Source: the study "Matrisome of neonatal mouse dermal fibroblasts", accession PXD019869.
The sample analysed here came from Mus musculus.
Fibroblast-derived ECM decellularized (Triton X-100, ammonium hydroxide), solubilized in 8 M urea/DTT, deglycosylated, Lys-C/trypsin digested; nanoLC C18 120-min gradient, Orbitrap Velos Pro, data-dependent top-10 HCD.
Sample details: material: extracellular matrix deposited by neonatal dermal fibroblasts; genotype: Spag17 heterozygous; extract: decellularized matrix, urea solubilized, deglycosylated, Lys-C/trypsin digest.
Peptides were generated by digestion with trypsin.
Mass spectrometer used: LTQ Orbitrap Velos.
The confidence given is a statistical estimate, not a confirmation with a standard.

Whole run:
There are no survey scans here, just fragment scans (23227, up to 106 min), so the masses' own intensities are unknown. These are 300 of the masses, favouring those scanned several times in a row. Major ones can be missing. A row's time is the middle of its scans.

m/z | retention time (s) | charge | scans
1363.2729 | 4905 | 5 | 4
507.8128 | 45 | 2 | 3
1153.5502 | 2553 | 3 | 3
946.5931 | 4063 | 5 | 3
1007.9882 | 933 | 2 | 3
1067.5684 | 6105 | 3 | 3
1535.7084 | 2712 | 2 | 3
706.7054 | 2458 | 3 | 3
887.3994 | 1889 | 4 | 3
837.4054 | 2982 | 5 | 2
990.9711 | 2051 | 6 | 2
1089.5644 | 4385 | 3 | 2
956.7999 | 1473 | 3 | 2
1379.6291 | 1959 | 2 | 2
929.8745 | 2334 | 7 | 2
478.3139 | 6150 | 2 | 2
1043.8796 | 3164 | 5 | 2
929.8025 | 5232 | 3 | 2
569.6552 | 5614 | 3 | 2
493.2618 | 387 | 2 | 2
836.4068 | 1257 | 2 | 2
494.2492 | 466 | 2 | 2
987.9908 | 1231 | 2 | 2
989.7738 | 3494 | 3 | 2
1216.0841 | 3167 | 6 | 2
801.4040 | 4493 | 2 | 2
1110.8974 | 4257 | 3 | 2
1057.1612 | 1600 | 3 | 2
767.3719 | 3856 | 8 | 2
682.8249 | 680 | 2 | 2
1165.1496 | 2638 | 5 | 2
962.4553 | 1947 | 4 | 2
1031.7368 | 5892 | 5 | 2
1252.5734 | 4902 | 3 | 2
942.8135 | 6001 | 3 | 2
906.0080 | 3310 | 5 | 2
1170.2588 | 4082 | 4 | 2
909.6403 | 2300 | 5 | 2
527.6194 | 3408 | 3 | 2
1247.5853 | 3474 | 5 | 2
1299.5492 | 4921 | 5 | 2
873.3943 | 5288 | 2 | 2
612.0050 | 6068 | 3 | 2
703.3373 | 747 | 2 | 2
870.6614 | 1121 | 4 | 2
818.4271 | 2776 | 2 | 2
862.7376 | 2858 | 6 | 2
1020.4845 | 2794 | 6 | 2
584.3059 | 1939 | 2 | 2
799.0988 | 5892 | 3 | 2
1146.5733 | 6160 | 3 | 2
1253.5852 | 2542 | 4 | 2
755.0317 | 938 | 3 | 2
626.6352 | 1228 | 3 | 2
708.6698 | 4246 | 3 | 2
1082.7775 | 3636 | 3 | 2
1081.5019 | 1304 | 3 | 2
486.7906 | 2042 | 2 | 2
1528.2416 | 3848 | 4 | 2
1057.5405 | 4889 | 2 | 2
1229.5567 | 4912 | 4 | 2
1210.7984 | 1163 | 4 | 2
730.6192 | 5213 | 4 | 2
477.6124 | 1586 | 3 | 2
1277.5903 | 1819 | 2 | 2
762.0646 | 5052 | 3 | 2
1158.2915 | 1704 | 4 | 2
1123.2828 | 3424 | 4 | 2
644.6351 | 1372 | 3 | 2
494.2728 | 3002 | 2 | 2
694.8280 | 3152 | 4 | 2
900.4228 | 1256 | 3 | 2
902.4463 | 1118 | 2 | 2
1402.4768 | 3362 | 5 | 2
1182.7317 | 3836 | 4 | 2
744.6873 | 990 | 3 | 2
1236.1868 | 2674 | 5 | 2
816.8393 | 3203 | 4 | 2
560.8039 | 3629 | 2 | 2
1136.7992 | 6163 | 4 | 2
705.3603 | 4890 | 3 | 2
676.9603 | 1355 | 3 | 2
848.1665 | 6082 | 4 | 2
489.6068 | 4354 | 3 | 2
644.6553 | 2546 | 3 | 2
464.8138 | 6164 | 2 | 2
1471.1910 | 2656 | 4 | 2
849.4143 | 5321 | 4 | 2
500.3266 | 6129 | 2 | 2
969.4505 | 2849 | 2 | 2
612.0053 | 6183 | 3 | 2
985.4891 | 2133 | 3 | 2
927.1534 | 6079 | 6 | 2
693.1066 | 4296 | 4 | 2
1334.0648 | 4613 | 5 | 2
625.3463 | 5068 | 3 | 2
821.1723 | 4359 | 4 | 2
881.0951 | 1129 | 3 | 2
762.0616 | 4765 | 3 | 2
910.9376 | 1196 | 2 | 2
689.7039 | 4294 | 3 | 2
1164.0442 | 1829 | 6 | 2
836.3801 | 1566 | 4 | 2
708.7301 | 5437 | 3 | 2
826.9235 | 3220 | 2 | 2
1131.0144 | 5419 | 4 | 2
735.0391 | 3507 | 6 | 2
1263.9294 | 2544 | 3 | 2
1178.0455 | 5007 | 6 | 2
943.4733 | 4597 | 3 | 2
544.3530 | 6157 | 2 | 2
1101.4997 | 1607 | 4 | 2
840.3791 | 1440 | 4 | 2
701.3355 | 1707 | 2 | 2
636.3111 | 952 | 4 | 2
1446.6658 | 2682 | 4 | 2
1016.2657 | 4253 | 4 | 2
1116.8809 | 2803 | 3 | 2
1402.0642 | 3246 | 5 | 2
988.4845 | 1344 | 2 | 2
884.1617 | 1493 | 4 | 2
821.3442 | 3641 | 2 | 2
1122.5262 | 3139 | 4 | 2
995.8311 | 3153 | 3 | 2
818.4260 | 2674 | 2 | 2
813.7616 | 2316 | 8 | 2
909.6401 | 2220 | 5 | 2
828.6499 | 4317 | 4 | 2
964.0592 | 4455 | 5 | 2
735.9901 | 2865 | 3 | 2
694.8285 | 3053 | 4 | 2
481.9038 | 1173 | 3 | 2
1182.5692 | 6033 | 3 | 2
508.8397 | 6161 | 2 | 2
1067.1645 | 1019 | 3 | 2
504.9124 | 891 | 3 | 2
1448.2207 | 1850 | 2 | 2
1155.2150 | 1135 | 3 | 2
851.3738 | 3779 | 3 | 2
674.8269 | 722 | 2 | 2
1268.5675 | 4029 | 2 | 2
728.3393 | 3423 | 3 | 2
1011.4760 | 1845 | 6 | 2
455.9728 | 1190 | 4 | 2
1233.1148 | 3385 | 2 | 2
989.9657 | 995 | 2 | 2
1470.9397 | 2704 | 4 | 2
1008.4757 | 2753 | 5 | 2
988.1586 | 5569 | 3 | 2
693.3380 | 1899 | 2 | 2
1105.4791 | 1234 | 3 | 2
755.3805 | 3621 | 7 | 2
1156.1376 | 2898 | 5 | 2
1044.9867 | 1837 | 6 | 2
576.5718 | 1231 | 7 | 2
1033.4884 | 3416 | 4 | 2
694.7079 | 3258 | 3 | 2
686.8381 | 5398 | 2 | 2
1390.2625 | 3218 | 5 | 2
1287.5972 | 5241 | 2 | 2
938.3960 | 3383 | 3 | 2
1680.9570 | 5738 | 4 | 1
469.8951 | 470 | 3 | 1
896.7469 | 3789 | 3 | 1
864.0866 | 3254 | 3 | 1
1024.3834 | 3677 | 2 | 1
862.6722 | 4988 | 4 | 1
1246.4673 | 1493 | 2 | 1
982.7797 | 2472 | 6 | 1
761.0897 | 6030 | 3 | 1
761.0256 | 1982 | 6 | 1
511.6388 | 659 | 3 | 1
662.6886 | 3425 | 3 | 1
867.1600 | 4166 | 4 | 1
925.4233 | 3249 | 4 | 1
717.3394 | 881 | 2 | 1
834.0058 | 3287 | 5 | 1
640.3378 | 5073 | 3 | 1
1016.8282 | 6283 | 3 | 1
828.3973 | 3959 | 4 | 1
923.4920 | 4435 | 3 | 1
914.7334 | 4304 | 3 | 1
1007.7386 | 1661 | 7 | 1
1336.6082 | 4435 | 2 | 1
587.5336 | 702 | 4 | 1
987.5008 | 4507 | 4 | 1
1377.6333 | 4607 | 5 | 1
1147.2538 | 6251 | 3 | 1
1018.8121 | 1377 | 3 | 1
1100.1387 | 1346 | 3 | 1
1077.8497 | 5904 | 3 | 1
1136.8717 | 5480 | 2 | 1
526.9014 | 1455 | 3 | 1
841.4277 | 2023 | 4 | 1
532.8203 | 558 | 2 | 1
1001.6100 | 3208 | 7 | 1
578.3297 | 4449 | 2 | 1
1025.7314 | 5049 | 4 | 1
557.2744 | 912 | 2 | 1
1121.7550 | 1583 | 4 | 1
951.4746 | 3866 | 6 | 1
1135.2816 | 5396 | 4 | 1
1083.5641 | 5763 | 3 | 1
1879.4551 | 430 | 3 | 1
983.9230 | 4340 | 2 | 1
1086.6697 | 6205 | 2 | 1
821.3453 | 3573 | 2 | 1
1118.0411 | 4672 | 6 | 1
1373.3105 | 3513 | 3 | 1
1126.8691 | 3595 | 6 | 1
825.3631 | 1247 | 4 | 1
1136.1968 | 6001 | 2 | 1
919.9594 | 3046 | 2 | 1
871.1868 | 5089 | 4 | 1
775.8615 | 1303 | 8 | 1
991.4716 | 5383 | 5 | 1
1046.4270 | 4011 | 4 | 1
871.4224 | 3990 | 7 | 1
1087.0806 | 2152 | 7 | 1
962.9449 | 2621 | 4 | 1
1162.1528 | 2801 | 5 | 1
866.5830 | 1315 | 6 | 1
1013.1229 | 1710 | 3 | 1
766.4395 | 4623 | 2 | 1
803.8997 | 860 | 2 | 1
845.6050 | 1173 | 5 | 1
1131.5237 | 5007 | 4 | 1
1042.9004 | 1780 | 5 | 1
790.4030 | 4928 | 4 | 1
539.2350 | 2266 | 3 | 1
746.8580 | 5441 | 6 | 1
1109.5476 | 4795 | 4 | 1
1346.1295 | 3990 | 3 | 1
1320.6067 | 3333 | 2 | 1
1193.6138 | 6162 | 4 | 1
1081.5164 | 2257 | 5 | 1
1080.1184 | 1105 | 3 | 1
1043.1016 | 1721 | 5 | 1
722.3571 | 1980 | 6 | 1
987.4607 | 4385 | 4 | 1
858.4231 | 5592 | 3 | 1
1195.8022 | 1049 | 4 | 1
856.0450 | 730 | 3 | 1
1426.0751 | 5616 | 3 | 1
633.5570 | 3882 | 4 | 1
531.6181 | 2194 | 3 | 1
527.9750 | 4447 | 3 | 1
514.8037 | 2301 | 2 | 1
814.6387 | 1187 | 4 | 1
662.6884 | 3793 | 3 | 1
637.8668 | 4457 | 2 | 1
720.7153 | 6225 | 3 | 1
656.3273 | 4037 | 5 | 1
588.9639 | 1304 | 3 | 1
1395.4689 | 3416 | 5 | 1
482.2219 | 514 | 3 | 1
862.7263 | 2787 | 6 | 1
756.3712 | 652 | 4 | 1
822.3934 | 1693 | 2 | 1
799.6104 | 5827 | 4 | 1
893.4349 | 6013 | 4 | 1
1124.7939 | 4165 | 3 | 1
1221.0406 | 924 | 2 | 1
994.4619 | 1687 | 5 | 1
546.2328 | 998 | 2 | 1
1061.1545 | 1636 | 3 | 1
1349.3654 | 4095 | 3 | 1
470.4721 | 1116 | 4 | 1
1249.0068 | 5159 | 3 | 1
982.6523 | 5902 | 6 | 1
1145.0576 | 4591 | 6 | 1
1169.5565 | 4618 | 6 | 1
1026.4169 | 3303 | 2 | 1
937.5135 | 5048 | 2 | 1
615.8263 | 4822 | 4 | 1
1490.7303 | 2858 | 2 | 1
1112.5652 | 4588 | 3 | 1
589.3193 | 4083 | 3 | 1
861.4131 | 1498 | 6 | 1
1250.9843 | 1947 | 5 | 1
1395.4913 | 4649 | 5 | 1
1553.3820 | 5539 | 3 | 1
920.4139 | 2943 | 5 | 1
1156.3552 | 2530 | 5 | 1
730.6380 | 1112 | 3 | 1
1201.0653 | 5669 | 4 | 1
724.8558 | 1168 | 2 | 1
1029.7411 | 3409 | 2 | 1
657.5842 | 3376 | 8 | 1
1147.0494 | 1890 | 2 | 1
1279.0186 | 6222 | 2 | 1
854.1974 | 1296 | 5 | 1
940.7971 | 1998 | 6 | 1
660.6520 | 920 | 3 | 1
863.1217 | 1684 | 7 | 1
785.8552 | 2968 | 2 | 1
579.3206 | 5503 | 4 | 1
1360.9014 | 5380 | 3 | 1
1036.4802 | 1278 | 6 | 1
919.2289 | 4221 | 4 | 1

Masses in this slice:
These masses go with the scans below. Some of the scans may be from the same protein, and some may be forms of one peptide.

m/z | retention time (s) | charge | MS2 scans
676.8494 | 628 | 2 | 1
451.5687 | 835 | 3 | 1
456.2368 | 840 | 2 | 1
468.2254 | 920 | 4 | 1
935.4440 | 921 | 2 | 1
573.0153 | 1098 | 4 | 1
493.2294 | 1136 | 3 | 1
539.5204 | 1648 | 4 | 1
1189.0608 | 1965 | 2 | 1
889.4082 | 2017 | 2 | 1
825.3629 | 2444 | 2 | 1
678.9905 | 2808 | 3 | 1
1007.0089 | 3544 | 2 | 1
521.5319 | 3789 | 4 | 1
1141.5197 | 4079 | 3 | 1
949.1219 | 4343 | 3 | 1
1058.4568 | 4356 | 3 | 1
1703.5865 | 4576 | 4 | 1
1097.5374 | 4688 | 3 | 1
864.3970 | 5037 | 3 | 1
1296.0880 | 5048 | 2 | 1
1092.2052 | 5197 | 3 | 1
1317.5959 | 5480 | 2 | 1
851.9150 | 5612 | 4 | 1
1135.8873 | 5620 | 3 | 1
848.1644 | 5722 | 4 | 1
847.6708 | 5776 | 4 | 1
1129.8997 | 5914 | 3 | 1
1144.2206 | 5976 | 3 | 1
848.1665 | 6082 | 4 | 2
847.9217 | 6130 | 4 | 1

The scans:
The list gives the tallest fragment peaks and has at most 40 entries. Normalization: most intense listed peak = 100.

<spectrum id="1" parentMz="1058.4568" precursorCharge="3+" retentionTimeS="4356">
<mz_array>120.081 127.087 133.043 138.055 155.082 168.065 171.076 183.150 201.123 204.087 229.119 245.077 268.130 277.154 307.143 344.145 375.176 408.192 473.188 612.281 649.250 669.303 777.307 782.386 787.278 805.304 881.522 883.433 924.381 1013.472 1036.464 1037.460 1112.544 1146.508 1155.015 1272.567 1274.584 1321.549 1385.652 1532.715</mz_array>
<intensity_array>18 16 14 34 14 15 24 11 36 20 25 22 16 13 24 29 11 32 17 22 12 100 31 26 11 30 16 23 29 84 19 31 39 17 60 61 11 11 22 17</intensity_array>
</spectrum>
Peak identities:
Imm-F 120.08
Imm-C(cam) 133.04
a(2) 201.12
b(2) 229.12
y(2) 307.14
b(3) 344.15
y(3) 408.19
b(4) 473.19
y(5) 612.28
y(6) 669.30
y(7) 782.39
y(8) 883.43
b(21)-H2O²⁺ 1272.57
Putative peptide: DLDEC[Carbamidomethyl]QTKQHNC[Carbamidomethyl]QFLC[Carbamidomethyl]VNTLGGFTC[Carbamidomethyl]K
Confidence in the match: 0.90

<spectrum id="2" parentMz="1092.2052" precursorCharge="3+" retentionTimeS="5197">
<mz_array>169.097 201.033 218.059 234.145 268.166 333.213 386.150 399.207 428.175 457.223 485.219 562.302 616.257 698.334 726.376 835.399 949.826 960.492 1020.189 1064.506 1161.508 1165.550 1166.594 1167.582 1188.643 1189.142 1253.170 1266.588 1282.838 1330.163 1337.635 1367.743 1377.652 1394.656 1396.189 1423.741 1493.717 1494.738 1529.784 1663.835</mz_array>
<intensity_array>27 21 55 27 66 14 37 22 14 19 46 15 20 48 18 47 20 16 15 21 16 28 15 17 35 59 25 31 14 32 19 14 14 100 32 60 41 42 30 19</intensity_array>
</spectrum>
Peak identities:
int PA 169.10
b(2) 218.06
y(2) 234.15
int PAV 268.17
y(3) 333.21
b(4) 386.15
int PAVM 399.21
a(5) 457.22
b(5) 485.22
int PIDHV 562.30
b(6) 616.26
y(6) 698.33
y(7) 835.40
b(19)-H2O²⁺ 960.49
y(9) 1064.51
y(10) 1165.55
y(22)²⁺ 1167.58
y(11) 1266.59
y(25)²⁺ 1330.16
y(12) 1337.64
y(13) 1394.66
y(14) 1493.72
y(16) 1663.84
Putative peptide: GC[Carbamidomethyl]PAVMPIDHVYGTLGIVGATTTQHYSDVSK
Confidence in the match: 0.99

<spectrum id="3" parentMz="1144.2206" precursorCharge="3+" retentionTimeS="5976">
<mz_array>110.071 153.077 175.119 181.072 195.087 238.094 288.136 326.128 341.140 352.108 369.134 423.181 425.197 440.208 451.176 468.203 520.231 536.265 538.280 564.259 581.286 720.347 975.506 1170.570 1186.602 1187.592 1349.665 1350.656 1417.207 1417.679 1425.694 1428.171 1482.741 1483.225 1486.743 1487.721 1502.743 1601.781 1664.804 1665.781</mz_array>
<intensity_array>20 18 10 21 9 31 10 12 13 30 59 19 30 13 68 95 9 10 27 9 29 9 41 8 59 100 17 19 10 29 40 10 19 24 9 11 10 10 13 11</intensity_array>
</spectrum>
Peak identities:
Imm-H 110.07
a(1) 153.08
y(1) 175.12
b(1) 181.07
b(2) 238.09
int GMV 288.14
a(3) 341.14
b(3) 369.13
a(4) 440.21
b(4) 468.20
y(4) 520.23
b(5) 581.29
y(6) 720.35
y(9) 975.51
y(11) 1186.60
y(12) 1349.67
y(12) isotope 1350.66
y(25)²⁺ 1425.69
Putative peptide: [Carbamyl]-HGMVIPSMYNNLGLFINHYPNGVVTVNC[Carbamidomethyl]AR
Confidence in the match: 0.40

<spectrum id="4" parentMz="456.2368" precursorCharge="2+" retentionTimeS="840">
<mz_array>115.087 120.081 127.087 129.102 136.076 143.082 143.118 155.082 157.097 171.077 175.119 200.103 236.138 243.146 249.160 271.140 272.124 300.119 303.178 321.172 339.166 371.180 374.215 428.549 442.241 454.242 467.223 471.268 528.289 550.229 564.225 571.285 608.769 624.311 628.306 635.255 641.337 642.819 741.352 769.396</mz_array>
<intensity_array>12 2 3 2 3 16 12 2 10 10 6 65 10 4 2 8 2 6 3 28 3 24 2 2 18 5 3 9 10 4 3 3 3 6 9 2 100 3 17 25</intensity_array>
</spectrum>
Peak identities:
a(2) 143.12
y(1) 175.12
y(7)²⁺ 371.18
y(4) 442.24
y(5) 571.29
y(6) 628.31
y(7) 741.35
Putative peptide: GLP[Oxidation]GEP[Oxidation]GPR
Confidence in the match: 0.45
Also possible: GLP[Oxidation]GEPGP[Oxidation]R [0.30]

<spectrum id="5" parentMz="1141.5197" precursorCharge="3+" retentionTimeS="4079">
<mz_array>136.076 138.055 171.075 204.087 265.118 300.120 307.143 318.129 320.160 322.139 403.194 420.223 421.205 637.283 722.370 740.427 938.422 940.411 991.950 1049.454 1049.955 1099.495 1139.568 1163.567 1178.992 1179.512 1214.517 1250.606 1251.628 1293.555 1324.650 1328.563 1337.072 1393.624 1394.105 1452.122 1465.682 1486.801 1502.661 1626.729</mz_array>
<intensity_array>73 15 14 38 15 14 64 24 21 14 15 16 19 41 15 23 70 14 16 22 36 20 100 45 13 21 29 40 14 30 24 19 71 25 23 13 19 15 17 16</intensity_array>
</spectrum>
Peak identities:
Imm-Y 136.08
int YT 265.12
int TTD-H2O 300.12
y(2) 307.14
int TTD 318.13
b(3) 320.16
int GYT 322.14
b(4)-H2O 403.19
y(3) 420.22
b(4) 421.21
b(6) 637.28
y(7) 938.42
y(16)²⁺ 991.95
y(17)²⁺ 1049.45
y(17)²⁺ isotope 1049.96
y(9) 1163.57
y(19)²⁺ 1178.99
y(20)²⁺ 1214.52
y(10) 1250.61
y(22)²⁺ 1293.56
y(23)-NH3²⁺ 1328.56
y(23)²⁺ 1337.07
y(24)²⁺ 1393.62
y(12) 1465.68
Putative peptide: VGYTTDISGTAC[Carbamidomethyl]VDLDEC[Carbamidomethyl]SQSPKPC[Carbamidomethyl]NFIC[Carbamidomethyl]K
Confidence in the match: 0.90

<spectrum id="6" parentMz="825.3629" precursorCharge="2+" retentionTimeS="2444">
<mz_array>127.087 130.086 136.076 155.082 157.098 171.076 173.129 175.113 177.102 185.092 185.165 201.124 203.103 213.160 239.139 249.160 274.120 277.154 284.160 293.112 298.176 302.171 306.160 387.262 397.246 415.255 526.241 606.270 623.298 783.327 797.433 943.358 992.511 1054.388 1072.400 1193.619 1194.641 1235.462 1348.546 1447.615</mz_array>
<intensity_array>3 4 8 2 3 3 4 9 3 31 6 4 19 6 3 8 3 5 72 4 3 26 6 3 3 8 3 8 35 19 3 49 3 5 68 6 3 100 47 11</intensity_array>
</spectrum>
Peak identities:
int PG-CO 127.09
Imm-Y 136.08
int PG 155.08
int TV-CO 173.13
b(2)-H2O 185.09
int VL-CO 185.17
int TV 201.12
b(2) 203.10
int VL 213.16
int LY-CO 249.16
int LY 277.15
b(3)-H2O 284.16
int YE 293.11
b(3) 302.17
y(2) 306.16
a(4) 387.26
b(4)-H2O 397.25
b(4) 415.26
y(4) 526.24
y(5)-NH3 606.27
y(5) 623.30
y(6) 783.33
y(7) 943.36
y(8)-H2O 1054.39
y(8) 1072.40
y(9) 1235.46
y(10) 1348.55
y(11) 1447.62
Putative peptide: TTVLYEC[Carbamidomethyl]C[Carbamidomethyl]PGYMR
Confidence in the match: 0.99

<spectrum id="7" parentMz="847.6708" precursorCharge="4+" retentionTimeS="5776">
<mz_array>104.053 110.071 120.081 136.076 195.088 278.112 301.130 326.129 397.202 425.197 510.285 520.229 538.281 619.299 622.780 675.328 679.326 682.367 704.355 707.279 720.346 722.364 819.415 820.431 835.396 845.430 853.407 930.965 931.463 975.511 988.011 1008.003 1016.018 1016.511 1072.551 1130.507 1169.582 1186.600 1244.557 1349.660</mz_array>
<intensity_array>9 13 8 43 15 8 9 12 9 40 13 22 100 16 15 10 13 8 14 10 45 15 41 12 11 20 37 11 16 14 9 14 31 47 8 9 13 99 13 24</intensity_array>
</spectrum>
Peak identities:
Imm-M 104.05
Imm-H 110.07
Imm-F 120.08
Imm-Y 136.08
b(2) 195.09
int YN 278.11
int HY 301.13
b(3) 326.13
a(4) 397.20
b(4) 425.20
a(5) 510.29
y(4) 520.23
b(5) 538.28
y(5) 619.30
b(11)²⁺ 622.78
b(12)²⁺ 679.33
b(7)-H2O 704.36
int PSMYNN 707.28
y(6) 720.35
b(7) 722.36
y(7) 819.42
b(8)-H2O 835.40
b(8) 853.41
y(16)²⁺ 930.97
y(16)²⁺ isotope 931.46
y(9) 975.51
y(18)²⁺ 1016.02
y(18)²⁺ isotope 1016.51
y(19)²⁺ 1072.55
b(10) 1130.51
y(11)-NH3 1169.58
y(11) 1186.60
b(11) 1244.56
y(12) 1349.66
Putative peptide: HGMVIPSMYNNLGLFINHYPNGVVTVNC[Carbamidomethyl]AR
Confidence in the match: 0.99

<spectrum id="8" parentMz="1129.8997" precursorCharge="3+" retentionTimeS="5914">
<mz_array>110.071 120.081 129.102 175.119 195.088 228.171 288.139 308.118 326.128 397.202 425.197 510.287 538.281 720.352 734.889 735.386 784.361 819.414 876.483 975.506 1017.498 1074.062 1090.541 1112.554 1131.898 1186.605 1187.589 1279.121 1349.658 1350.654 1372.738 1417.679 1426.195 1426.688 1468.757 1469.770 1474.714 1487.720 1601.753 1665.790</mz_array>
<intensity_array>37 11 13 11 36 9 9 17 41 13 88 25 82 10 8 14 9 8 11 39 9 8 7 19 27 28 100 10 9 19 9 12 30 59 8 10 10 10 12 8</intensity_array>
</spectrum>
The same neutral mass as scan 7, at another charge, but 2 min later. Shared peaks include that scan's b(3), b(4), b(5), y(6), y(7), y(9), y(11) and y(12).
Peak identities:
Imm-H 110.07
Imm-F 120.08
y(1) 175.12
b(2) 195.09
int GMV 288.14
b(3)-H2O 308.12
b(3) 326.13
a(4) 397.20
b(4) 425.20
a(5) 510.29
b(5) 538.28
y(6) 720.35
y(7) 819.41
y(9) 975.51
y(11) 1186.61
y(12) 1349.66
b(26)-NH3²⁺ 1426.20
b(26)-NH3²⁺ isotope 1426.69
Putative peptide: HGMVIPSMYNNLGLFINHYPNGVVTVNC[Carbamidomethyl]AR
Confidence in the match: 0.90

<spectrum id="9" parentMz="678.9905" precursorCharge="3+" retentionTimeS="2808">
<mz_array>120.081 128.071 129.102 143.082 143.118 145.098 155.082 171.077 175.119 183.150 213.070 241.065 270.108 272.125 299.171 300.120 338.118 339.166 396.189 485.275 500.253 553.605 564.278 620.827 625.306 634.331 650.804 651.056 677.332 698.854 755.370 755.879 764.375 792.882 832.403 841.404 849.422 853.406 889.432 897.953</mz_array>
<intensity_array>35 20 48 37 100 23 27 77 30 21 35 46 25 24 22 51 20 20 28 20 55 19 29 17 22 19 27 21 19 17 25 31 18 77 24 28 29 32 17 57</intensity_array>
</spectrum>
Peak identities:
y(1) 175.12
a(2) 213.07
b(2) 241.07
b(3) 338.12
int PPIGME 625.31
y(10)²⁺ 634.33
y(11)²⁺ 698.85
y(12)-H2O²⁺ 755.37
y(12)²⁺ 764.38
y(13)²⁺ 792.88
y(14)²⁺ 849.42
y(15)-NH3²⁺ 889.43
y(15)²⁺ 897.95
Putative peptide: C[Pyro-carbamidomethyl]PPIGMESHRIEDNQIR
Confidence in the match: 0.40

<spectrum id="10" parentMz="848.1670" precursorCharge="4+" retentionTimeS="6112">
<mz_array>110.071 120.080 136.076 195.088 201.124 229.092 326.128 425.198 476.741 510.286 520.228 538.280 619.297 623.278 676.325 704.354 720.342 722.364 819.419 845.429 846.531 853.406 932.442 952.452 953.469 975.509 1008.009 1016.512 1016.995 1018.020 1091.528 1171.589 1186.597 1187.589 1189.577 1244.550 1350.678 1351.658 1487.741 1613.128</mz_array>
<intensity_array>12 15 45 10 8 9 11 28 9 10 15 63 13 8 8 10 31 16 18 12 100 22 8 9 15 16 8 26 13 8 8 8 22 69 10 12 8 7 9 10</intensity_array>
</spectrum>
Peak identities:
Imm-H 110.07
Imm-F 120.08
Imm-Y 136.08
b(2) 195.09
int VT 201.12
int NN 229.09
b(3) 326.13
b(4) 425.20
a(5) 510.29
y(4) 520.23
b(5) 538.28
y(5) 619.30
b(7)-H2O 704.35
y(6) 720.34
b(7) 722.36
y(7) 819.42
b(8) 853.41
y(9) 975.51
y(18)²⁺ 1016.51
y(11) 1186.60
b(11) 1244.55
Putative peptide: HGMVIPSMYNNLGLFIN[Deamidated]HYPNGVVTVNC[Carbamidomethyl]AR as its M+1 isotope
Confidence in the match: 0.30
Also possible: HGMVIPSMYNNLGLFIN[Deamidated]HYPN[Deamidated]GVVTVNC[Carbamidomethyl]AR [0.25]; HGMVIPSMYNN[Deamidated]LGLFINHYPN[Deamidated]GVVTVNC[Carbamidomethyl]AR [0.10]; HGMVIPSMYN[Deamidated]NLGLFINHYPN[Deamidated]GVVTVNC[Carbamidomethyl]AR [0.10]

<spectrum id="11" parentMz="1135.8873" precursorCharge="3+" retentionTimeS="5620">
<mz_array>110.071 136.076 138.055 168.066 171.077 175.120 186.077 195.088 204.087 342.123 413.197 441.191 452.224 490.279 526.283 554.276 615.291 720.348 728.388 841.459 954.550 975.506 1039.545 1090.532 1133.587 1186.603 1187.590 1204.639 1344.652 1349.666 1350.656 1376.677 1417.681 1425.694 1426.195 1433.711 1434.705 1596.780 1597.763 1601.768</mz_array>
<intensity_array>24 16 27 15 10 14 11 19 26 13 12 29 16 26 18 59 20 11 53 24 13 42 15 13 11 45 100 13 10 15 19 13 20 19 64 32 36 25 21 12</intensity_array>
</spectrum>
Peak identities:
Imm-H 110.07
Imm-Y 136.08
y(1) 175.12
b(2) 195.09
b(3) 342.12
a(4) 413.20
b(4) 441.19
b(5)-CH4SO 490.28
a(5) 526.28
b(5) 554.28
y(6) 720.35
y(9) 975.51
y(10) 1090.53
y(11) 1187.59
y(12) 1350.66
y(25)-NH3²⁺ 1417.68
y(25)²⁺ 1426.20
b(26)-NH3²⁺ 1434.71
y(28)-H2O²⁺ 1596.78
y(14) 1601.77
Putative peptide: HGM[Oxidation]VIPSMYNNLGLFINHYPN[Deamidated]GVVTVNC[Carbamidomethyl]AR as its M+1 isotope
Confidence in the match: 0.90

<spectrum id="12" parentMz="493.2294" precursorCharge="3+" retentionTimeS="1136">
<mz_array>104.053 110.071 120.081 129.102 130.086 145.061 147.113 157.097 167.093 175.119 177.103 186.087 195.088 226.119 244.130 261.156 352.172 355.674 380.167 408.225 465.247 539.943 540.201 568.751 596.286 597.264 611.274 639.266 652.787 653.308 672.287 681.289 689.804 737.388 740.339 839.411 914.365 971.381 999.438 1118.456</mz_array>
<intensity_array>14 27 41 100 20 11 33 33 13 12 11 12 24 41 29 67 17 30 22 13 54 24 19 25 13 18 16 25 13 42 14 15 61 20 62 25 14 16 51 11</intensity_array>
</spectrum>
Peak identities:
Imm-M 104.05
Imm-H 110.07
Imm-F 120.08
a(2) 129.10
y(1)-NH3 130.09
int SG 145.06
y(1) 147.11
b(2) 157.10
int GH-CO 167.09
int GQ 186.09
int GH 195.09
y(2)-NH3 244.13
y(2) 261.16
int GQGH 380.17
y(3) 408.23
y(4) 465.25
y(10)²⁺ 568.75
y(5) 596.29
y(11)²⁺ 597.26
a(6) 611.27
b(6) 639.27
y(12)-NH3²⁺ 652.79
y(6) 653.31
y(13)-NH3²⁺ 681.29
y(13)²⁺ 689.80
y(7) 740.34
y(8) 839.41
y(9) 999.44
Putative peptide: VGQGHC[Carbamidomethyl]VSGMGFNK
Confidence in the match: 0.99

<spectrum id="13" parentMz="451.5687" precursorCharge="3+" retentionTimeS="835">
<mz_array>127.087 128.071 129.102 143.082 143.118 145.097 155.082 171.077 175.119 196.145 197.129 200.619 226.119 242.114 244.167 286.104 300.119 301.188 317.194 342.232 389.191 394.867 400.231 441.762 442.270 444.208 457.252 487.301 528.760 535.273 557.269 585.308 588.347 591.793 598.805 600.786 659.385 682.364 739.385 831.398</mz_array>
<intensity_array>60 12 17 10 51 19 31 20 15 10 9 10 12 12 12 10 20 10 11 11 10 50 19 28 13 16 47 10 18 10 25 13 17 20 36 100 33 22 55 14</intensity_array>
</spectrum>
Peak identities: no ion series assigned
Putative peptide: no reliable match

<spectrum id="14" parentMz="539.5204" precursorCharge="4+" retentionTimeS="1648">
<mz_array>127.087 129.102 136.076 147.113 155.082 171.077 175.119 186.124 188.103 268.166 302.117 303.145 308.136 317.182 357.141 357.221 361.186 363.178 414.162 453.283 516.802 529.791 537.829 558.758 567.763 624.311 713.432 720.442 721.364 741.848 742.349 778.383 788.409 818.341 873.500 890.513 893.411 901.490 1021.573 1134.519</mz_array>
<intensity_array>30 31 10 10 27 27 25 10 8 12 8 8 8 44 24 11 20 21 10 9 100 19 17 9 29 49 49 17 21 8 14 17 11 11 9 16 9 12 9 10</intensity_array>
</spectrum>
Peak identities:
a(2) 127.09
y(1)-H2O 129.10
y(1) 147.11
b(2) 155.08
int P[Oxidation]G 171.08
y(2)-H2O 186.12
b(3) 268.17
int P[Oxidation]GM 302.12
int P[Oxidation]GH 308.14
y(3) 317.18
int P[Oxidation]GAD 357.14
y(7)²⁺ 361.19
int P[Oxidation]GADG 414.16
b(5) 453.28
y(12)-H2O²⁺ 558.76
y(12)²⁺ 567.76
y(6) 624.31
b(8) 720.44
y(7) 721.36
y(8) 778.38
b(10) 890.51
y(9) 893.41
y(12) 1134.52
Putative peptide: GPLGKPGLP[Oxidation]GMP[Oxidation]GADGPP[Oxidation]GHP[Oxidation]GK
Confidence in the match: 0.70

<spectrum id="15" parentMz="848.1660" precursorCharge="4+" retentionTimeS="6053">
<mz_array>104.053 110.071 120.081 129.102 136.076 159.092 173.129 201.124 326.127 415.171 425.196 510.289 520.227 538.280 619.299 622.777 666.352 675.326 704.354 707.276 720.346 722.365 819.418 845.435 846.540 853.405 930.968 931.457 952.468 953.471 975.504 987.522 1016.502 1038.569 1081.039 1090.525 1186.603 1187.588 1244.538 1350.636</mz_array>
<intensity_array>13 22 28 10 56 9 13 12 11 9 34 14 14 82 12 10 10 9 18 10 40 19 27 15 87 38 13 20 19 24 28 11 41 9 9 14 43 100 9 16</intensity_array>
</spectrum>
Peak identities:
Imm-M 104.05
Imm-H 110.07
Imm-F 120.08
Imm-Y 136.08
int VT-CO 173.13
int VT 201.12
b(3) 326.13
int NHY 415.17
b(4) 425.20
y(4) 520.23
b(5) 538.28
y(5) 619.30
b(7)-H2O 704.35
y(6) 720.35
b(7) 722.37
y(7) 819.42
b(8) 853.41
y(16)²⁺ 931.46
y(9) 975.50
y(18)²⁺ 1016.50
y(10) 1090.53
y(11) 1187.59
y(12) 1350.64
Putative peptide: HGMVIPSMYN[Deamidated]NLGLFINHYPN[Deamidated]GVVTVNC[Carbamidomethyl]AR
Confidence in the match: 0.40
Also possible: HGMVIPSMYNN[Deamidated]LGLFINHYPN[Deamidated]GVVTVNC[Carbamidomethyl]AR [0.40]; HGMVIPSMYNNLGLFIN[Deamidated]HYPNGVVTVNC[Carbamidomethyl]AR as its M+1 isotope [0.15]

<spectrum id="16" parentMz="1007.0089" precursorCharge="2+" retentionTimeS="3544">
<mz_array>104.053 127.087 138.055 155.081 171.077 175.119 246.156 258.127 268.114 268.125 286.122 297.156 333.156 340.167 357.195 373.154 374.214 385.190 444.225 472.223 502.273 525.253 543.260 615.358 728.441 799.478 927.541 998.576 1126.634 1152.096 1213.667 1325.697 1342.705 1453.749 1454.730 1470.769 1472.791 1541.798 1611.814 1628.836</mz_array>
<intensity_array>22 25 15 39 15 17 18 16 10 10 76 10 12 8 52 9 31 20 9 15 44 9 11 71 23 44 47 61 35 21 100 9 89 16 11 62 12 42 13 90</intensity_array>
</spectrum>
Peak identities:
Imm-M 104.05
a(2) 127.09
b(2) 155.08
y(1) 175.12
y(2) 246.16
a(3) 258.13
b(3)-H2O 268.11
b(3) 286.12
a(4) 357.20
y(3) 374.21
b(4) 385.19
a(5) 444.23
b(5) 472.22
y(4) 502.27
b(6)-H2O 525.25
b(6) 543.26
y(5) 615.36
y(6) 728.44
y(7) 799.48
y(8) 927.54
y(9) 998.58
y(10) 1126.63
y(11) 1213.67
y(12) 1342.71
y(13)-NH3 1453.75
y(13) 1470.77
y(14) 1541.80
y(15)-NH3 1611.81
y(15) 1628.84
Putative peptide: GPMVSAQESQAQAILQQAR
Confidence in the match: 0.99

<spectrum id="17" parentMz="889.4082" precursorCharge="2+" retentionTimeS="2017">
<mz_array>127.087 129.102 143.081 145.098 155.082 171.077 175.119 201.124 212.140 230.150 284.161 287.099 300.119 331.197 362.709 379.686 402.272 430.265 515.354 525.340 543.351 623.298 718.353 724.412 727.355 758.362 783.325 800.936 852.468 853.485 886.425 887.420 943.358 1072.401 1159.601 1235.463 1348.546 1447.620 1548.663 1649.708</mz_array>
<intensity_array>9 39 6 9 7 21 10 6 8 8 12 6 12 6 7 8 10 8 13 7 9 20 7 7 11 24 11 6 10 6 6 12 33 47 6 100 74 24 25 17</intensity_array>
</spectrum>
Compared with scan 6, this peptide measures about 128.09 Da heavier. Shared peaks include scan 6's y(5), y(6), y(7), y(8), y(9), y(10) and y(11). Shifted by that mass: scan 6's b(2) to 331.20 (b(3) here), b(3) to 430.27 (b(4) here), b(4) to 543.35 (b(5) here).
Peak identities:
int PG-CO 127.09
int PG 155.08
y(1) 175.12
int TV 201.12
b(2)-H2O 212.14
b(2) 230.15
b(3) 331.20
a(4) 402.27
b(4) 430.27
a(5) 515.35
b(5)-H2O 525.34
b(5) 543.35
y(5) 623.30
y(6) 783.33
y(7) 943.36
y(8) 1072.40
y(9) 1235.46
y(10) 1348.55
y(11) 1447.62
y(12) 1548.66
y(13) 1649.71
Putative peptide: KTTVLYEC[Carbamidomethyl]C[Carbamidomethyl]PGYMR
Confidence in the match: 0.99

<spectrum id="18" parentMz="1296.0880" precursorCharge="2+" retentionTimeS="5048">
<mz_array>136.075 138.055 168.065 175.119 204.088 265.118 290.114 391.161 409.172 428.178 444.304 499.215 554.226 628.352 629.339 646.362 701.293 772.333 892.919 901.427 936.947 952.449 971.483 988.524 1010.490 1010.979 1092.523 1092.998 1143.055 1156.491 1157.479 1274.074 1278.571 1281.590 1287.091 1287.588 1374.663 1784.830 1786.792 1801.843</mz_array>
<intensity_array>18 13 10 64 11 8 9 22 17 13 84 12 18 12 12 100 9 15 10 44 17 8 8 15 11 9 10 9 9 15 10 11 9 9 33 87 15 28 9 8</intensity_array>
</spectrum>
Peak identities:
Imm-Y 136.08
y(1) 175.12
int YT 265.12
b(3)-H2O 290.11
b(4)-H2O 391.16
b(4) 409.17
int YTY 428.18
y(3) 444.30
int PSNEA 499.22
b(5)-H2O 554.23
y(5)-H2O 628.35
y(5)-NH3 629.34
y(5) 646.36
b(6)-H2O 701.29
b(7)-H2O 772.33
y(15)-NH3²⁺ 892.92
y(15)²⁺ 901.43
y(16)²⁺ 936.95
y(8)-NH3 971.48
y(8) 988.52
precursor-H2O²⁺ 1287.09
precursor-NH3²⁺ 1287.59
y(15)-NH3 1784.83
y(15) 1801.84
Putative peptide: GSYTYFAPSNEAWENLDSDIRR
Confidence in the match: 0.90

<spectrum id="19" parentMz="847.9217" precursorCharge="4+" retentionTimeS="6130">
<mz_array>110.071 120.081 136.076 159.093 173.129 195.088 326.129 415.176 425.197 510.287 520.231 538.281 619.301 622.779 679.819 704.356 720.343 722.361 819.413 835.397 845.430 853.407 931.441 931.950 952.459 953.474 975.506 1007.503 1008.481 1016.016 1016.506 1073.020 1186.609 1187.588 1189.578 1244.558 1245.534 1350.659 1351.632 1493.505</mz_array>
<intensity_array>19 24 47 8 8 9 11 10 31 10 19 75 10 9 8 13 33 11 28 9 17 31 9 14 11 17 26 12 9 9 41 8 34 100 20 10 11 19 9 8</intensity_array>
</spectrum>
Relative to scan 8, this peptide measures about 0.98 Da heavier. The peaks in common include that scan's b(2), b(3), b(4), b(5), y(6), y(7) and y(9). Moved by the same mass: scan 8's y(11) to 1187.59, y(12) to 1350.66.
Peak identities:
Imm-H 110.07
Imm-F 120.08
Imm-Y 136.08
b(2) 195.09
b(3) 326.13
int NHY 415.18
b(4) 425.20
a(5) 510.29
y(4) 520.23
b(5) 538.28
y(5) 619.30
b(11)²⁺ 622.78
b(7)-H2O 704.36
y(6) 720.34
b(7) 722.36
y(7) 819.41
b(8)-H2O 835.40
b(8) 853.41
y(9) 975.51
y(18)-H2O²⁺ 1007.50
y(18)²⁺ 1016.51
y(11) 1187.59
b(11) 1244.56
y(12) 1350.66
Putative peptide: HGMVIPSMYNNLGLFINHYPN[Deamidated]GVVTVNC[Carbamidomethyl]AR
Confidence in the match: 0.95

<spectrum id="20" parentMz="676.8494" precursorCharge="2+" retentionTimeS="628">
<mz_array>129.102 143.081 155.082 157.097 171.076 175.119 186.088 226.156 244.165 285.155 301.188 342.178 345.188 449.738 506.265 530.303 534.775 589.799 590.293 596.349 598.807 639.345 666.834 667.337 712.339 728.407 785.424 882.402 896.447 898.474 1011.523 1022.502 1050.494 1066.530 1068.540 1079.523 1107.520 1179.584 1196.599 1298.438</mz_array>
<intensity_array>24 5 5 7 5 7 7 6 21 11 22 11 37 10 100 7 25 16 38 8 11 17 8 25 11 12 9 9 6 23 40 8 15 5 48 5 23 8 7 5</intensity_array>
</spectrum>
Peak identities:
a(2) 129.10
int GP[Oxidation]-CO 143.08
int GP 155.08
b(2) 157.10
int GP[Oxidation] 171.08
y(1) 175.12
int QG 186.09
b(3) 285.16
b(4) 342.18
y(3) 345.19
y(9)²⁺ 449.74
y(10)²⁺ 506.27
y(5) 530.30
y(11)²⁺ 534.78
b(13)²⁺ 589.80
y(12)-NH3²⁺ 590.29
y(12)²⁺ 598.81
y(7) 728.41
y(8) 785.42
y(9) 898.47
y(10) 1011.52
y(11) 1068.54
y(12)-NH3 1179.58
y(12) 1196.60
Putative peptide: GVQGP[Oxidation]P[Oxidation]GPTGKP[Oxidation]GR
Confidence in the match: 0.75

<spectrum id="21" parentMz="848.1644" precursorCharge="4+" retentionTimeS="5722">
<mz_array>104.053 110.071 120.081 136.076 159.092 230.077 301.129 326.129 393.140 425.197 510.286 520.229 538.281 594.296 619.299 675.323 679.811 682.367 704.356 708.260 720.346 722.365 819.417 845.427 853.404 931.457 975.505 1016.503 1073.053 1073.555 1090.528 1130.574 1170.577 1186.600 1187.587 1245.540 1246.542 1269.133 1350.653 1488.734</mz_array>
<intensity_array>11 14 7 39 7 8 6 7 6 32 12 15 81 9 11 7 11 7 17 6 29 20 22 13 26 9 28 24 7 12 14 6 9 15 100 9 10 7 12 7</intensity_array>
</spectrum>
Against scan 19, the neutral mass is about 0.97 Da heavier. Recurring here: that scan's y(4), y(5), y(6), y(7), y(9), y(11), y(12) and y(18)²⁺. Shifted by that mass: scan 19's b(11) to 1245.54.
Peak identities:
Imm-M 104.05
Imm-H 110.07
Imm-F 120.08
Imm-Y 136.08
int NN[Deamidated] 230.08
int HY 301.13
b(3) 326.13
int YNN[Deamidated] 393.14
b(4) 425.20
a(5) 510.29
y(4) 520.23
b(5) 538.28
y(11)²⁺ 594.30
y(5) 619.30
b(12)²⁺ 679.81
b(7)-H2O 704.36
y(6) 720.35
b(7) 722.37
y(7) 819.42
b(8) 853.40
y(16)²⁺ 931.46
y(9) 975.51
y(18)²⁺ 1016.50
y(19)²⁺ 1073.05
y(19)²⁺ isotope 1073.56
y(10) 1090.53
y(20)²⁺ 1130.57
y(11) 1187.59
b(11) 1245.54
b(11) isotope 1246.54
y(22)²⁺ 1269.13
y(12) 1350.65
Putative peptide: HGMVIPSMYNN[Deamidated]LGLFINHYPN[Deamidated]GVVTVNC[Carbamidomethyl]AR
Confidence in the match: 0.75
Also possible: HGMVIPSMYN[Deamidated]NLGLFINHYPN[Deamidated]GVVTVNC[Carbamidomethyl]AR [0.25]

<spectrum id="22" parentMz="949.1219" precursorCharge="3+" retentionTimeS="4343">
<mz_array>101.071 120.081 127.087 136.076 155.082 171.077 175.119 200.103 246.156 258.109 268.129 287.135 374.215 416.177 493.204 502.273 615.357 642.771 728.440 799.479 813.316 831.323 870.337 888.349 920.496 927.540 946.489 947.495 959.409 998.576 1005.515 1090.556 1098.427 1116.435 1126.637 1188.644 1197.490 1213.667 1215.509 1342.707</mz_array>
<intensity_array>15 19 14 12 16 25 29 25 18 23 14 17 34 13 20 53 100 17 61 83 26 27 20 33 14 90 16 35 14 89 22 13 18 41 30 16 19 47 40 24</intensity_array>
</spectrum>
Peak identities: no ion series assigned
Putative peptide: no peptide assigned

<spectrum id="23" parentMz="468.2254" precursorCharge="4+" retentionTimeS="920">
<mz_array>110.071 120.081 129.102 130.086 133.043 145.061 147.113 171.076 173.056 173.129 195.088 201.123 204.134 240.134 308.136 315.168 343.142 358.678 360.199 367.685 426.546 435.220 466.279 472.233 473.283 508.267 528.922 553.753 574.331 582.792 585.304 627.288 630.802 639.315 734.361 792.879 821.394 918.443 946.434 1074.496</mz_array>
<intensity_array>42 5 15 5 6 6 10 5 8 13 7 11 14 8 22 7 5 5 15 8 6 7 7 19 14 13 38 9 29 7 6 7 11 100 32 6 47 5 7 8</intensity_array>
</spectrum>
Peak identities:
Imm-H 110.07
Imm-F 120.08
y(1)-H2O 129.10
y(1)-NH3 130.09
a(2) 145.06
y(1) 147.11
int P[Oxidation]G 171.08
b(2) 173.06
int GH 195.09
y(2) 204.13
y(4)²⁺ 240.13
int P[Oxidation]GH 308.14
y(3)-NH3 315.17
y(12)³⁺ 426.55
y(13)³⁺ 472.23
y(15)³⁺ 528.92
y(11)²⁺ 582.79
y(12)-NH3²⁺ 630.80
y(12)²⁺ 639.32
y(15)²⁺ 792.88
Putative peptide: DGLP[Oxidation]GHP[Oxidation]GQRGETGFQGK
Confidence in the match: 0.40

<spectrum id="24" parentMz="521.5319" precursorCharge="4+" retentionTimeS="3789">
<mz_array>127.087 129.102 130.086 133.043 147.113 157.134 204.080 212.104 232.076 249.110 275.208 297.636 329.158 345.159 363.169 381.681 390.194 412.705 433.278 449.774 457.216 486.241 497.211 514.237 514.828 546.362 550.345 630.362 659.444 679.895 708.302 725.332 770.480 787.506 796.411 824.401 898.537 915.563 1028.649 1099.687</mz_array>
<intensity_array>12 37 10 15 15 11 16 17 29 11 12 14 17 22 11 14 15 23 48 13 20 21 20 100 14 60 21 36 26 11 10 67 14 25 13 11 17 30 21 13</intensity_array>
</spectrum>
Peak identities:
y(1)-H2O 129.10
y(1)-NH3 130.09
Imm-C(cam) 133.04
y(1) 147.11
int C[Carbamidomethyl]A-CO 204.08
int PN 212.10
int C[Carbamidomethyl]A 232.08
b(5)-NH3²⁺ 249.11
y(2) 275.21
b(6)-NH3²⁺ 297.64
b(3) 329.16
int C[Carbamidomethyl]AL 345.16
b(7)²⁺ 363.17
b(8)²⁺ 412.71
y(4) 433.28
y(8)-NH3²⁺ 449.77
b(4) 457.22
a(5) 486.24
b(5)-NH3 497.21
b(5) 514.24
y(9)²⁺ 514.83
y(5) 546.36
y(10)²⁺ 550.35
y(11)²⁺ 630.36
y(6) 659.44
y(12)²⁺ 679.90
b(7)-NH3 708.30
b(7) 725.33
y(7)-NH3 770.48
y(7) 787.51
a(8) 796.41
b(8) 824.40
y(8)-NH3 898.54
y(8) 915.56
y(9) 1028.65
y(10) 1099.69
Putative peptide: GRDQGPNVC[Carbamidomethyl]ALQQILGTKK
Confidence in the match: 0.99

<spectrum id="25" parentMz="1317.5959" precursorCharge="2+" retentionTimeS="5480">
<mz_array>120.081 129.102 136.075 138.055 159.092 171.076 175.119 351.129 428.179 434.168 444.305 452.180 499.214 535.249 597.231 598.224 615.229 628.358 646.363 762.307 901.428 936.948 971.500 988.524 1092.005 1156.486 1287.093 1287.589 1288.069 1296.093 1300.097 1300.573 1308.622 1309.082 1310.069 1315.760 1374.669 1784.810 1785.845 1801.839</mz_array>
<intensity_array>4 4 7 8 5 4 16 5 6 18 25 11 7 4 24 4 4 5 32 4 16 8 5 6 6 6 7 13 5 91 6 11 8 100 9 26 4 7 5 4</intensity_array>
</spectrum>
Peak identities:
Imm-F 120.08
Imm-Y 136.08
Imm-W 159.09
y(1) 175.12
b(3) 351.13
int YTY 428.18
b(4)-H2O 434.17
y(3) 444.31
b(4) 452.18
int PSNEA 499.21
b(5)-H2O 597.23
b(5) 615.23
y(5)-H2O 628.36
y(5) 646.36
b(6) 762.31
y(15)²⁺ 901.43
y(16)²⁺ 936.95
y(8)-NH3 971.50
y(8) 988.52
y(18)²⁺ 1092.01
precursor-NH3²⁺ 1309.08
y(11) 1374.67
y(15)-NH3 1784.81
y(15) 1801.84
Putative peptide: [Carbamyl]-GSYTYFAPSNEAWENLDSDIRR
Confidence in the match: 0.40

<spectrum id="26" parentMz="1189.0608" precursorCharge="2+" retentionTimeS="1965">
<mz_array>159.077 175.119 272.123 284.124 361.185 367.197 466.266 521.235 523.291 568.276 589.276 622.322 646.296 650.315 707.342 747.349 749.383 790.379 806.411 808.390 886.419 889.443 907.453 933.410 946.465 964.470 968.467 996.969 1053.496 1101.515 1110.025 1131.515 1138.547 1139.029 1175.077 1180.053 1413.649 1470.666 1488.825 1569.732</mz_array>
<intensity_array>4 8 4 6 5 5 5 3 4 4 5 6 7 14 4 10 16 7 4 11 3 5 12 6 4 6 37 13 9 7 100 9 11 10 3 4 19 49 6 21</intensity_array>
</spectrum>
Peak identities:
b(2) 159.08
y(1) 175.12
b(3) 272.12
int GP[Oxidation]P[Oxidation] 284.12
y(3) 361.19
int PP[Oxidation]GV 367.20
int PP[Oxidation]GVV 466.27
b(6)-H2O 521.24
int PP[Oxidation]GVVG 523.29
y(5) 589.28
y(6) 646.30
y(7) 747.35
b(9)-H2O 790.38
b(9) 808.39
b(10)-H2O 889.44
b(10) 907.45
y(9) 933.41
b(11)-H2O 946.47
b(11) 964.47
y(20)²⁺ 968.47
y(21)²⁺ 996.97
y(22)²⁺ 1053.50
y(23)-NH3²⁺ 1101.52
y(23)²⁺ 1110.03
y(11) 1131.52
y(24)²⁺ 1138.55
precursor-H2O²⁺ 1180.05
y(14) 1413.65
y(15) 1470.67
y(16) 1569.73
Putative peptide: TGP[Oxidation]P[Oxidation]GPP[Oxidation]GVVGPQGPTGETGPMGER
Confidence in the match: 0.75

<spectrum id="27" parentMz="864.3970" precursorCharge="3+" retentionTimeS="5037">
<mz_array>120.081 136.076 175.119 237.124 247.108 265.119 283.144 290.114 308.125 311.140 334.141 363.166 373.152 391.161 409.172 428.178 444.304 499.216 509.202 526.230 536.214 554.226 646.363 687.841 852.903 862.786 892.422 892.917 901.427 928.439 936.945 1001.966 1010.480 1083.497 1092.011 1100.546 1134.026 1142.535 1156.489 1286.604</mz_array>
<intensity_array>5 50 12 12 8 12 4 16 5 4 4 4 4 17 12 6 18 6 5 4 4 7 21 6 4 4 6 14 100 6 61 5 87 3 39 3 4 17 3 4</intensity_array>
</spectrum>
Same neutral mass as scan 18, at another charge and at about the same time. Recurring here: that scan's b(4), y(1), y(3), y(5), y(15)²⁺ and y(16)²⁺.
Peak identities:
Imm-F 120.08
Imm-Y 136.08
y(1) 175.12
int YT-CO 237.12
int YT-H2O 247.11
int YT 265.12
int YF-CO 283.14
b(3)-H2O 290.11
b(3) 308.13
int YF 311.14
b(4)-H2O 391.16
b(4) 409.17
int YTY 428.18
y(3) 444.30
int PSNEA 499.22
b(5)-H2O 554.23
y(5) 646.36
y(11)²⁺ 687.84
y(14)²⁺ 852.90
y(15)-H2O²⁺ 892.42
y(15)-NH3²⁺ 892.92
y(15)²⁺ 901.43
y(16)-NH3²⁺ 928.44
y(16)²⁺ 936.95
y(17)-NH3²⁺ 1001.97
y(17)²⁺ 1010.48
y(18)-NH3²⁺ 1083.50
y(18)²⁺ 1092.01
y(19)-NH3²⁺ 1134.03
y(19)²⁺ 1142.54
y(10)-NH3 1286.60
Putative peptide: GSYTYFAPSNEAWENLDSDIRR
Confidence in the match: 0.90

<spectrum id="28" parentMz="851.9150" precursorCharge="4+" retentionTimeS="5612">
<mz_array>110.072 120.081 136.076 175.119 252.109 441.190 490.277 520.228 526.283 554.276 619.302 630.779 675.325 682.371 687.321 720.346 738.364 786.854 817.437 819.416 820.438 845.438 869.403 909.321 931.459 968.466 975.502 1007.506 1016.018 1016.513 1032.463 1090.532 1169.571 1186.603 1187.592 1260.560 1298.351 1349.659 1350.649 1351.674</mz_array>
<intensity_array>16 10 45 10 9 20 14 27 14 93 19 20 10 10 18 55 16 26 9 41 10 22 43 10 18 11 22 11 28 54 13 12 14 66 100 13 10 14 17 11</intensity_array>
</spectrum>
Relative to scan 19, the neutral mass is about 15.97 Da heavier. The peaks in common include that scan's y(4), y(5), y(6), y(7), y(9), y(11), y(12) and y(18)²⁺. Moved by the same mass, divided by the ion's charge: scan 19's b(11)²⁺ to 630.78.
Peak identities:
Imm-H 110.07
Imm-F 120.08
Imm-Y 136.08
y(1) 175.12
y(4)-NH3²⁺ 252.11
b(4) 441.19
b(5)-CH4SO 490.28
y(4) 520.23
a(5) 526.28
b(5) 554.28
y(5) 619.30
b(11)²⁺ 630.78
b(12)²⁺ 687.32
y(6) 720.35
b(7) 738.36
y(7) 819.42
b(8) 869.40
y(16)²⁺ 931.46
b(9)-CH4SO 968.47
y(9) 975.50
y(18)-H2O²⁺ 1007.51
y(18)²⁺ 1016.51
b(9) 1032.46
y(10) 1090.53
y(11)-H2O 1169.57
y(11) 1187.59
b(11) 1260.56
y(12) 1350.65
Putative peptide: HGM[Oxidation]VIPSMYNNLGLFINHYPN[Deamidated]GVVTVNC[Carbamidomethyl]AR
Confidence in the match: 0.85
Also possible: H[Oxidation]GMVIPSMYNNLGLFINHYPN[Deamidated]GVVTVNC[Carbamidomethyl]AR [0.10]

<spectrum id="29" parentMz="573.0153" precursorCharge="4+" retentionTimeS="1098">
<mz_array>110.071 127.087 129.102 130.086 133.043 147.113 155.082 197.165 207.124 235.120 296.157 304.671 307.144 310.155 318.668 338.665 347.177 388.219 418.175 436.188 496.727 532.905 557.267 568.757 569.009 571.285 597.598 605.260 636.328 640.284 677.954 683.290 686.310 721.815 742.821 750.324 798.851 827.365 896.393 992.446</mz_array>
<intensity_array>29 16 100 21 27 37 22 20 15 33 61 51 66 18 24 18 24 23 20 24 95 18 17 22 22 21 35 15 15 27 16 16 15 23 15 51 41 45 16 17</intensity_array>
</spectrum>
Peak identities:
Imm-H 110.07
int GP-CO 127.09
y(1)-H2O 129.10
y(1)-NH3 130.09
Imm-C(cam) 133.04
y(1) 147.11
int GP 155.08
int PH-CO 207.12
int PH 235.12
y(2) 307.14
b(5)-NH3²⁺ 310.16
b(5)²⁺ 318.67
b(6)-NH3²⁺ 338.67
b(6)²⁺ 347.18
y(3)-H2O 418.18
y(3) 436.19
y(8)²⁺ 496.73
y(14)³⁺ 532.91
precursor-NH3⁴⁺ 568.76
precursor-NH3⁴⁺ isotope 569.01
y(16)³⁺ 597.60
int PGYATD 605.26
b(5) 636.33
y(11)²⁺ 640.28
y(18)³⁺ 683.29
y(12)²⁺ 721.82
y(13)²⁺ 750.32
y(14)²⁺ 798.85
y(15)²⁺ 827.37
y(8) 992.45
Putative peptide: KIC[Carbamidomethyl]PHGPGYATDGRDIDEC[Carbamidomethyl]K
Confidence in the match: 0.99

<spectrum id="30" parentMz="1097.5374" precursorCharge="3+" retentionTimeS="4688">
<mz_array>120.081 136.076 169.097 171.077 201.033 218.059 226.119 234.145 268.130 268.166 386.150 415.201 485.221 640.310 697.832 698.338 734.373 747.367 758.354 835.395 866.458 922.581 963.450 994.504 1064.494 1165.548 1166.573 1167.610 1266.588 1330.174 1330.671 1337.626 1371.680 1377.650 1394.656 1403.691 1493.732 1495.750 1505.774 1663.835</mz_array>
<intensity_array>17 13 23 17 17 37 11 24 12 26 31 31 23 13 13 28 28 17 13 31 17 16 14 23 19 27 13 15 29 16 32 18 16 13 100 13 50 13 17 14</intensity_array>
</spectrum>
Compared with scan 2, the neutral mass is about 16.00 Da heavier. Shared peaks include scan 2's y(9), y(10), y(11), y(12), y(13), y(14), y(16) and y(25)²⁺.
Peak identities:
Imm-Y 136.08
int PA 169.10
b(2) 218.06
y(2) 234.15
int PAV 268.17
b(4) 386.15
int PAVM[Oxidation] 415.20
b(5) 485.22
y(13)²⁺ 697.83
y(6) 698.34
y(14)²⁺ 747.37
y(7) 835.40
y(8) 963.45
y(9) 1064.49
y(10) 1165.55
y(11) 1266.59
y(25)²⁺ 1330.17
y(25)²⁺ isotope 1330.67
y(12) 1337.63
y(13) 1394.66
y(26)²⁺ 1403.69
y(14) 1493.73
y(16) 1663.84
Putative peptide: GC[Carbamidomethyl]PAVM[Oxidation]PIDHVYGTLGIVGATTTQHYSDVSK
Confidence in the match: 0.99

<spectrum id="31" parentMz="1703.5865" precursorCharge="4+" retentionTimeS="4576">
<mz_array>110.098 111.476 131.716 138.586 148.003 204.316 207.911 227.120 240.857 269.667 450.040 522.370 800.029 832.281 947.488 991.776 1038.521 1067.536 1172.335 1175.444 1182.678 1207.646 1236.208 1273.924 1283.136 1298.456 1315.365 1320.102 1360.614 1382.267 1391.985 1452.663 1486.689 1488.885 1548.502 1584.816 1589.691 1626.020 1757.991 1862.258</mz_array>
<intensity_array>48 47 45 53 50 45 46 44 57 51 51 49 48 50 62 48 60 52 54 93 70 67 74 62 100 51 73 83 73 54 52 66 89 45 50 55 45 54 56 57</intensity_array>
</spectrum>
Peak identities: no ion series assigned
Putative peptide: unknown

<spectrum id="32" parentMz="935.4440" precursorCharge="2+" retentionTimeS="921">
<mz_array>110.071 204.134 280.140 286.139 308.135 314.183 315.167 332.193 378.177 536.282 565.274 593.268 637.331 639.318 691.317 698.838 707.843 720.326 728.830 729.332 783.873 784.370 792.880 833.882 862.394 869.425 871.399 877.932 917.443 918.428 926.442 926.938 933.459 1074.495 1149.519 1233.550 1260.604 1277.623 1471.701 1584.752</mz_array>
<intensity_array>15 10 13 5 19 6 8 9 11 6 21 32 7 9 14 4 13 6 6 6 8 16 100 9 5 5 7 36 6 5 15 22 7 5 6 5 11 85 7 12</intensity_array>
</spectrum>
Peak identities:
Imm-H 110.07
y(2) 204.13
b(3) 286.14
int P[Oxidation]GH 308.14
y(3)-H2O 314.18
y(3)-NH3 315.17
y(3) 332.19
y(5) 536.28
a(6) 565.27
b(6) 593.27
y(6) 637.33
y(12)²⁺ 639.32
y(13)-H2O²⁺ 698.84
y(13)²⁺ 707.84
y(15)-H2O²⁺ 783.87
y(15)-NH3²⁺ 784.37
y(15)²⁺ 792.88
b(16)²⁺ 833.88
b(17)²⁺ 862.39
y(17)-NH3²⁺ 869.43
y(17)²⁺ 877.93
precursor-H2O²⁺ 926.44
precursor-NH3²⁺ 926.94
b(12) 1233.55
y(12)-NH3 1260.60
y(12) 1277.62
y(14) 1471.70
y(15) 1584.75
Putative peptide: DGLP[Oxidation]GHP[Oxidation]GQRGETGFQGK
Confidence in the match: 0.75

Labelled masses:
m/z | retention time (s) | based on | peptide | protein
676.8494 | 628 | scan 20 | GVQGP[Oxidation]P[Oxidation]GPTGKP[Oxidation]GR (uncertain) | Col5a1, if the peptide is right
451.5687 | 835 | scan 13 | not assigned | -
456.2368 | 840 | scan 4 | GLP[Oxidation]GEP[Oxidation]GPR (only a guess) | Col5a1, if the peptide is right
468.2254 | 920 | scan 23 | DGLP[Oxidation]GHP[Oxidation]GQRGETGFQGK (only a guess) | Col5a1 (or a close relative), if the peptide is right
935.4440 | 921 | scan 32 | DGLP[Oxidation]GHP[Oxidation]GQRGETGFQGK (uncertain) | Col5a1 (or a close relative), if the peptide is right
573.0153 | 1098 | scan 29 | KIC[Carbamidomethyl]PHGPGYATDGRDIDEC[Carbamidomethyl]K | Fbn2
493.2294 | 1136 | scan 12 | VGQGHC[Carbamidomethyl]VSGMGFNK | Fbn2
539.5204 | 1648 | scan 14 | GPLGKPGLP[Oxidation]GMP[Oxidation]GADGPP[Oxidation]GHP[Oxidation]GK (uncertain) | Col5a1, if the peptide is right
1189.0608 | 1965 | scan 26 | TGP[Oxidation]P[Oxidation]GPP[Oxidation]GVVGPQGPTGETGPMGER (uncertain) | Col5a1, if the peptide is right
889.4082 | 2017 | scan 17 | KTTVLYEC[Carbamidomethyl]C[Carbamidomethyl]PGYMR | Postn
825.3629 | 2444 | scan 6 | TTVLYEC[Carbamidomethyl]C[Carbamidomethyl]PGYMR | Postn
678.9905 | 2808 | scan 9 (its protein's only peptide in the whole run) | C[Pyro-carbamidomethyl]PPIGMESHRIEDNQIR (only a guess) | Aebp1, if the peptide is right (rests on one peptide)
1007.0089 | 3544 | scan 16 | GPMVSAQESQAQAILQQAR | Col5a1
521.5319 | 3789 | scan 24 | GRDQGPNVC[Carbamidomethyl]ALQQILGTKK | Postn
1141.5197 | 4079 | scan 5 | VGYTTDISGTAC[Carbamidomethyl]VDLDEC[Carbamidomethyl]SQSPKPC[Carbamidomethyl]NFIC[Carbamidomethyl]K | Fbn2
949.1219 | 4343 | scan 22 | not assigned | -
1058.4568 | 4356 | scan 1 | DLDEC[Carbamidomethyl]QTKQHNC[Carbamidomethyl]QFLC[Carbamidomethyl]VNTLGGFTC[Carbamidomethyl]K | Fbn2
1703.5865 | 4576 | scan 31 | not assigned | -
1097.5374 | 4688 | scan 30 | GC[Carbamidomethyl]PAVM[Oxidation]PIDHVYGTLGIVGATTTQHYSDVSK | Postn
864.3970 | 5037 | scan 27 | GSYTYFAPSNEAWENLDSDIRR | Postn
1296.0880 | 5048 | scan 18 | GSYTYFAPSNEAWENLDSDIRR | Postn
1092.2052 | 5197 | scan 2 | GC[Carbamidomethyl]PAVMPIDHVYGTLGIVGATTTQHYSDVSK | Postn
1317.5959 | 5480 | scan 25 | [Carbamyl]-GSYTYFAPSNEAWENLDSDIRR (only a guess) | Postn, if the peptide is right
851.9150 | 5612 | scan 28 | HGM[Oxidation]VIPSMYNNLGLFINHYPN[Deamidated]GVVTVNC[Carbamidomethyl]AR (site uncertain) | Postn
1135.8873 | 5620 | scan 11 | HGM[Oxidation]VIPSMYNNLGLFINHYPN[Deamidated]GVVTVNC[Carbamidomethyl]AR as its M+1 isotope | Postn
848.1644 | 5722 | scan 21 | HGMVIPSMYNN[Deamidated]LGLFINHYPN[Deamidated]GVVTVNC[Carbamidomethyl]AR (site uncertain) | Postn
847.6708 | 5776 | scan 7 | HGMVIPSMYNNLGLFINHYPNGVVTVNC[Carbamidomethyl]AR | Postn
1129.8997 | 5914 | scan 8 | HGMVIPSMYNNLGLFINHYPNGVVTVNC[Carbamidomethyl]AR | Postn
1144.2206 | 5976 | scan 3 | [Carbamyl]-HGMVIPSMYNNLGLFINHYPNGVVTVNC[Carbamidomethyl]AR (only a guess) | Postn, if the peptide is right
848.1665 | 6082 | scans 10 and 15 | HGMVIPSMYN[Deamidated]NLGLFINHYPN[Deamidated]GVVTVNC[Carbamidomethyl]AR (modification uncertain) | Postn
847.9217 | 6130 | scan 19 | HGMVIPSMYNNLGLFINHYPN[Deamidated]GVVTVNC[Carbamidomethyl]AR | Postn

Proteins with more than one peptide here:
- Scans 1, 5, 12 and 29: 4 peptides of Fibrillin-2 (Fbn2, Q61555). These scans cover residues 2428-2447, 2471-2500, 2525-2550 and 2721-2734 of its 2907 residues.
- Scans 2, 6, 7, 8, 11, 15, 17, 18, 19, 21, 24, 27, 28 and 30: 6 peptides of Periostin (Postn, Q62009). These scans cover residues 38-56, 74-87, 93-123, 132-153 and 183-212 of its 838 residues. Scans 3, 10 and 25 may belong here too.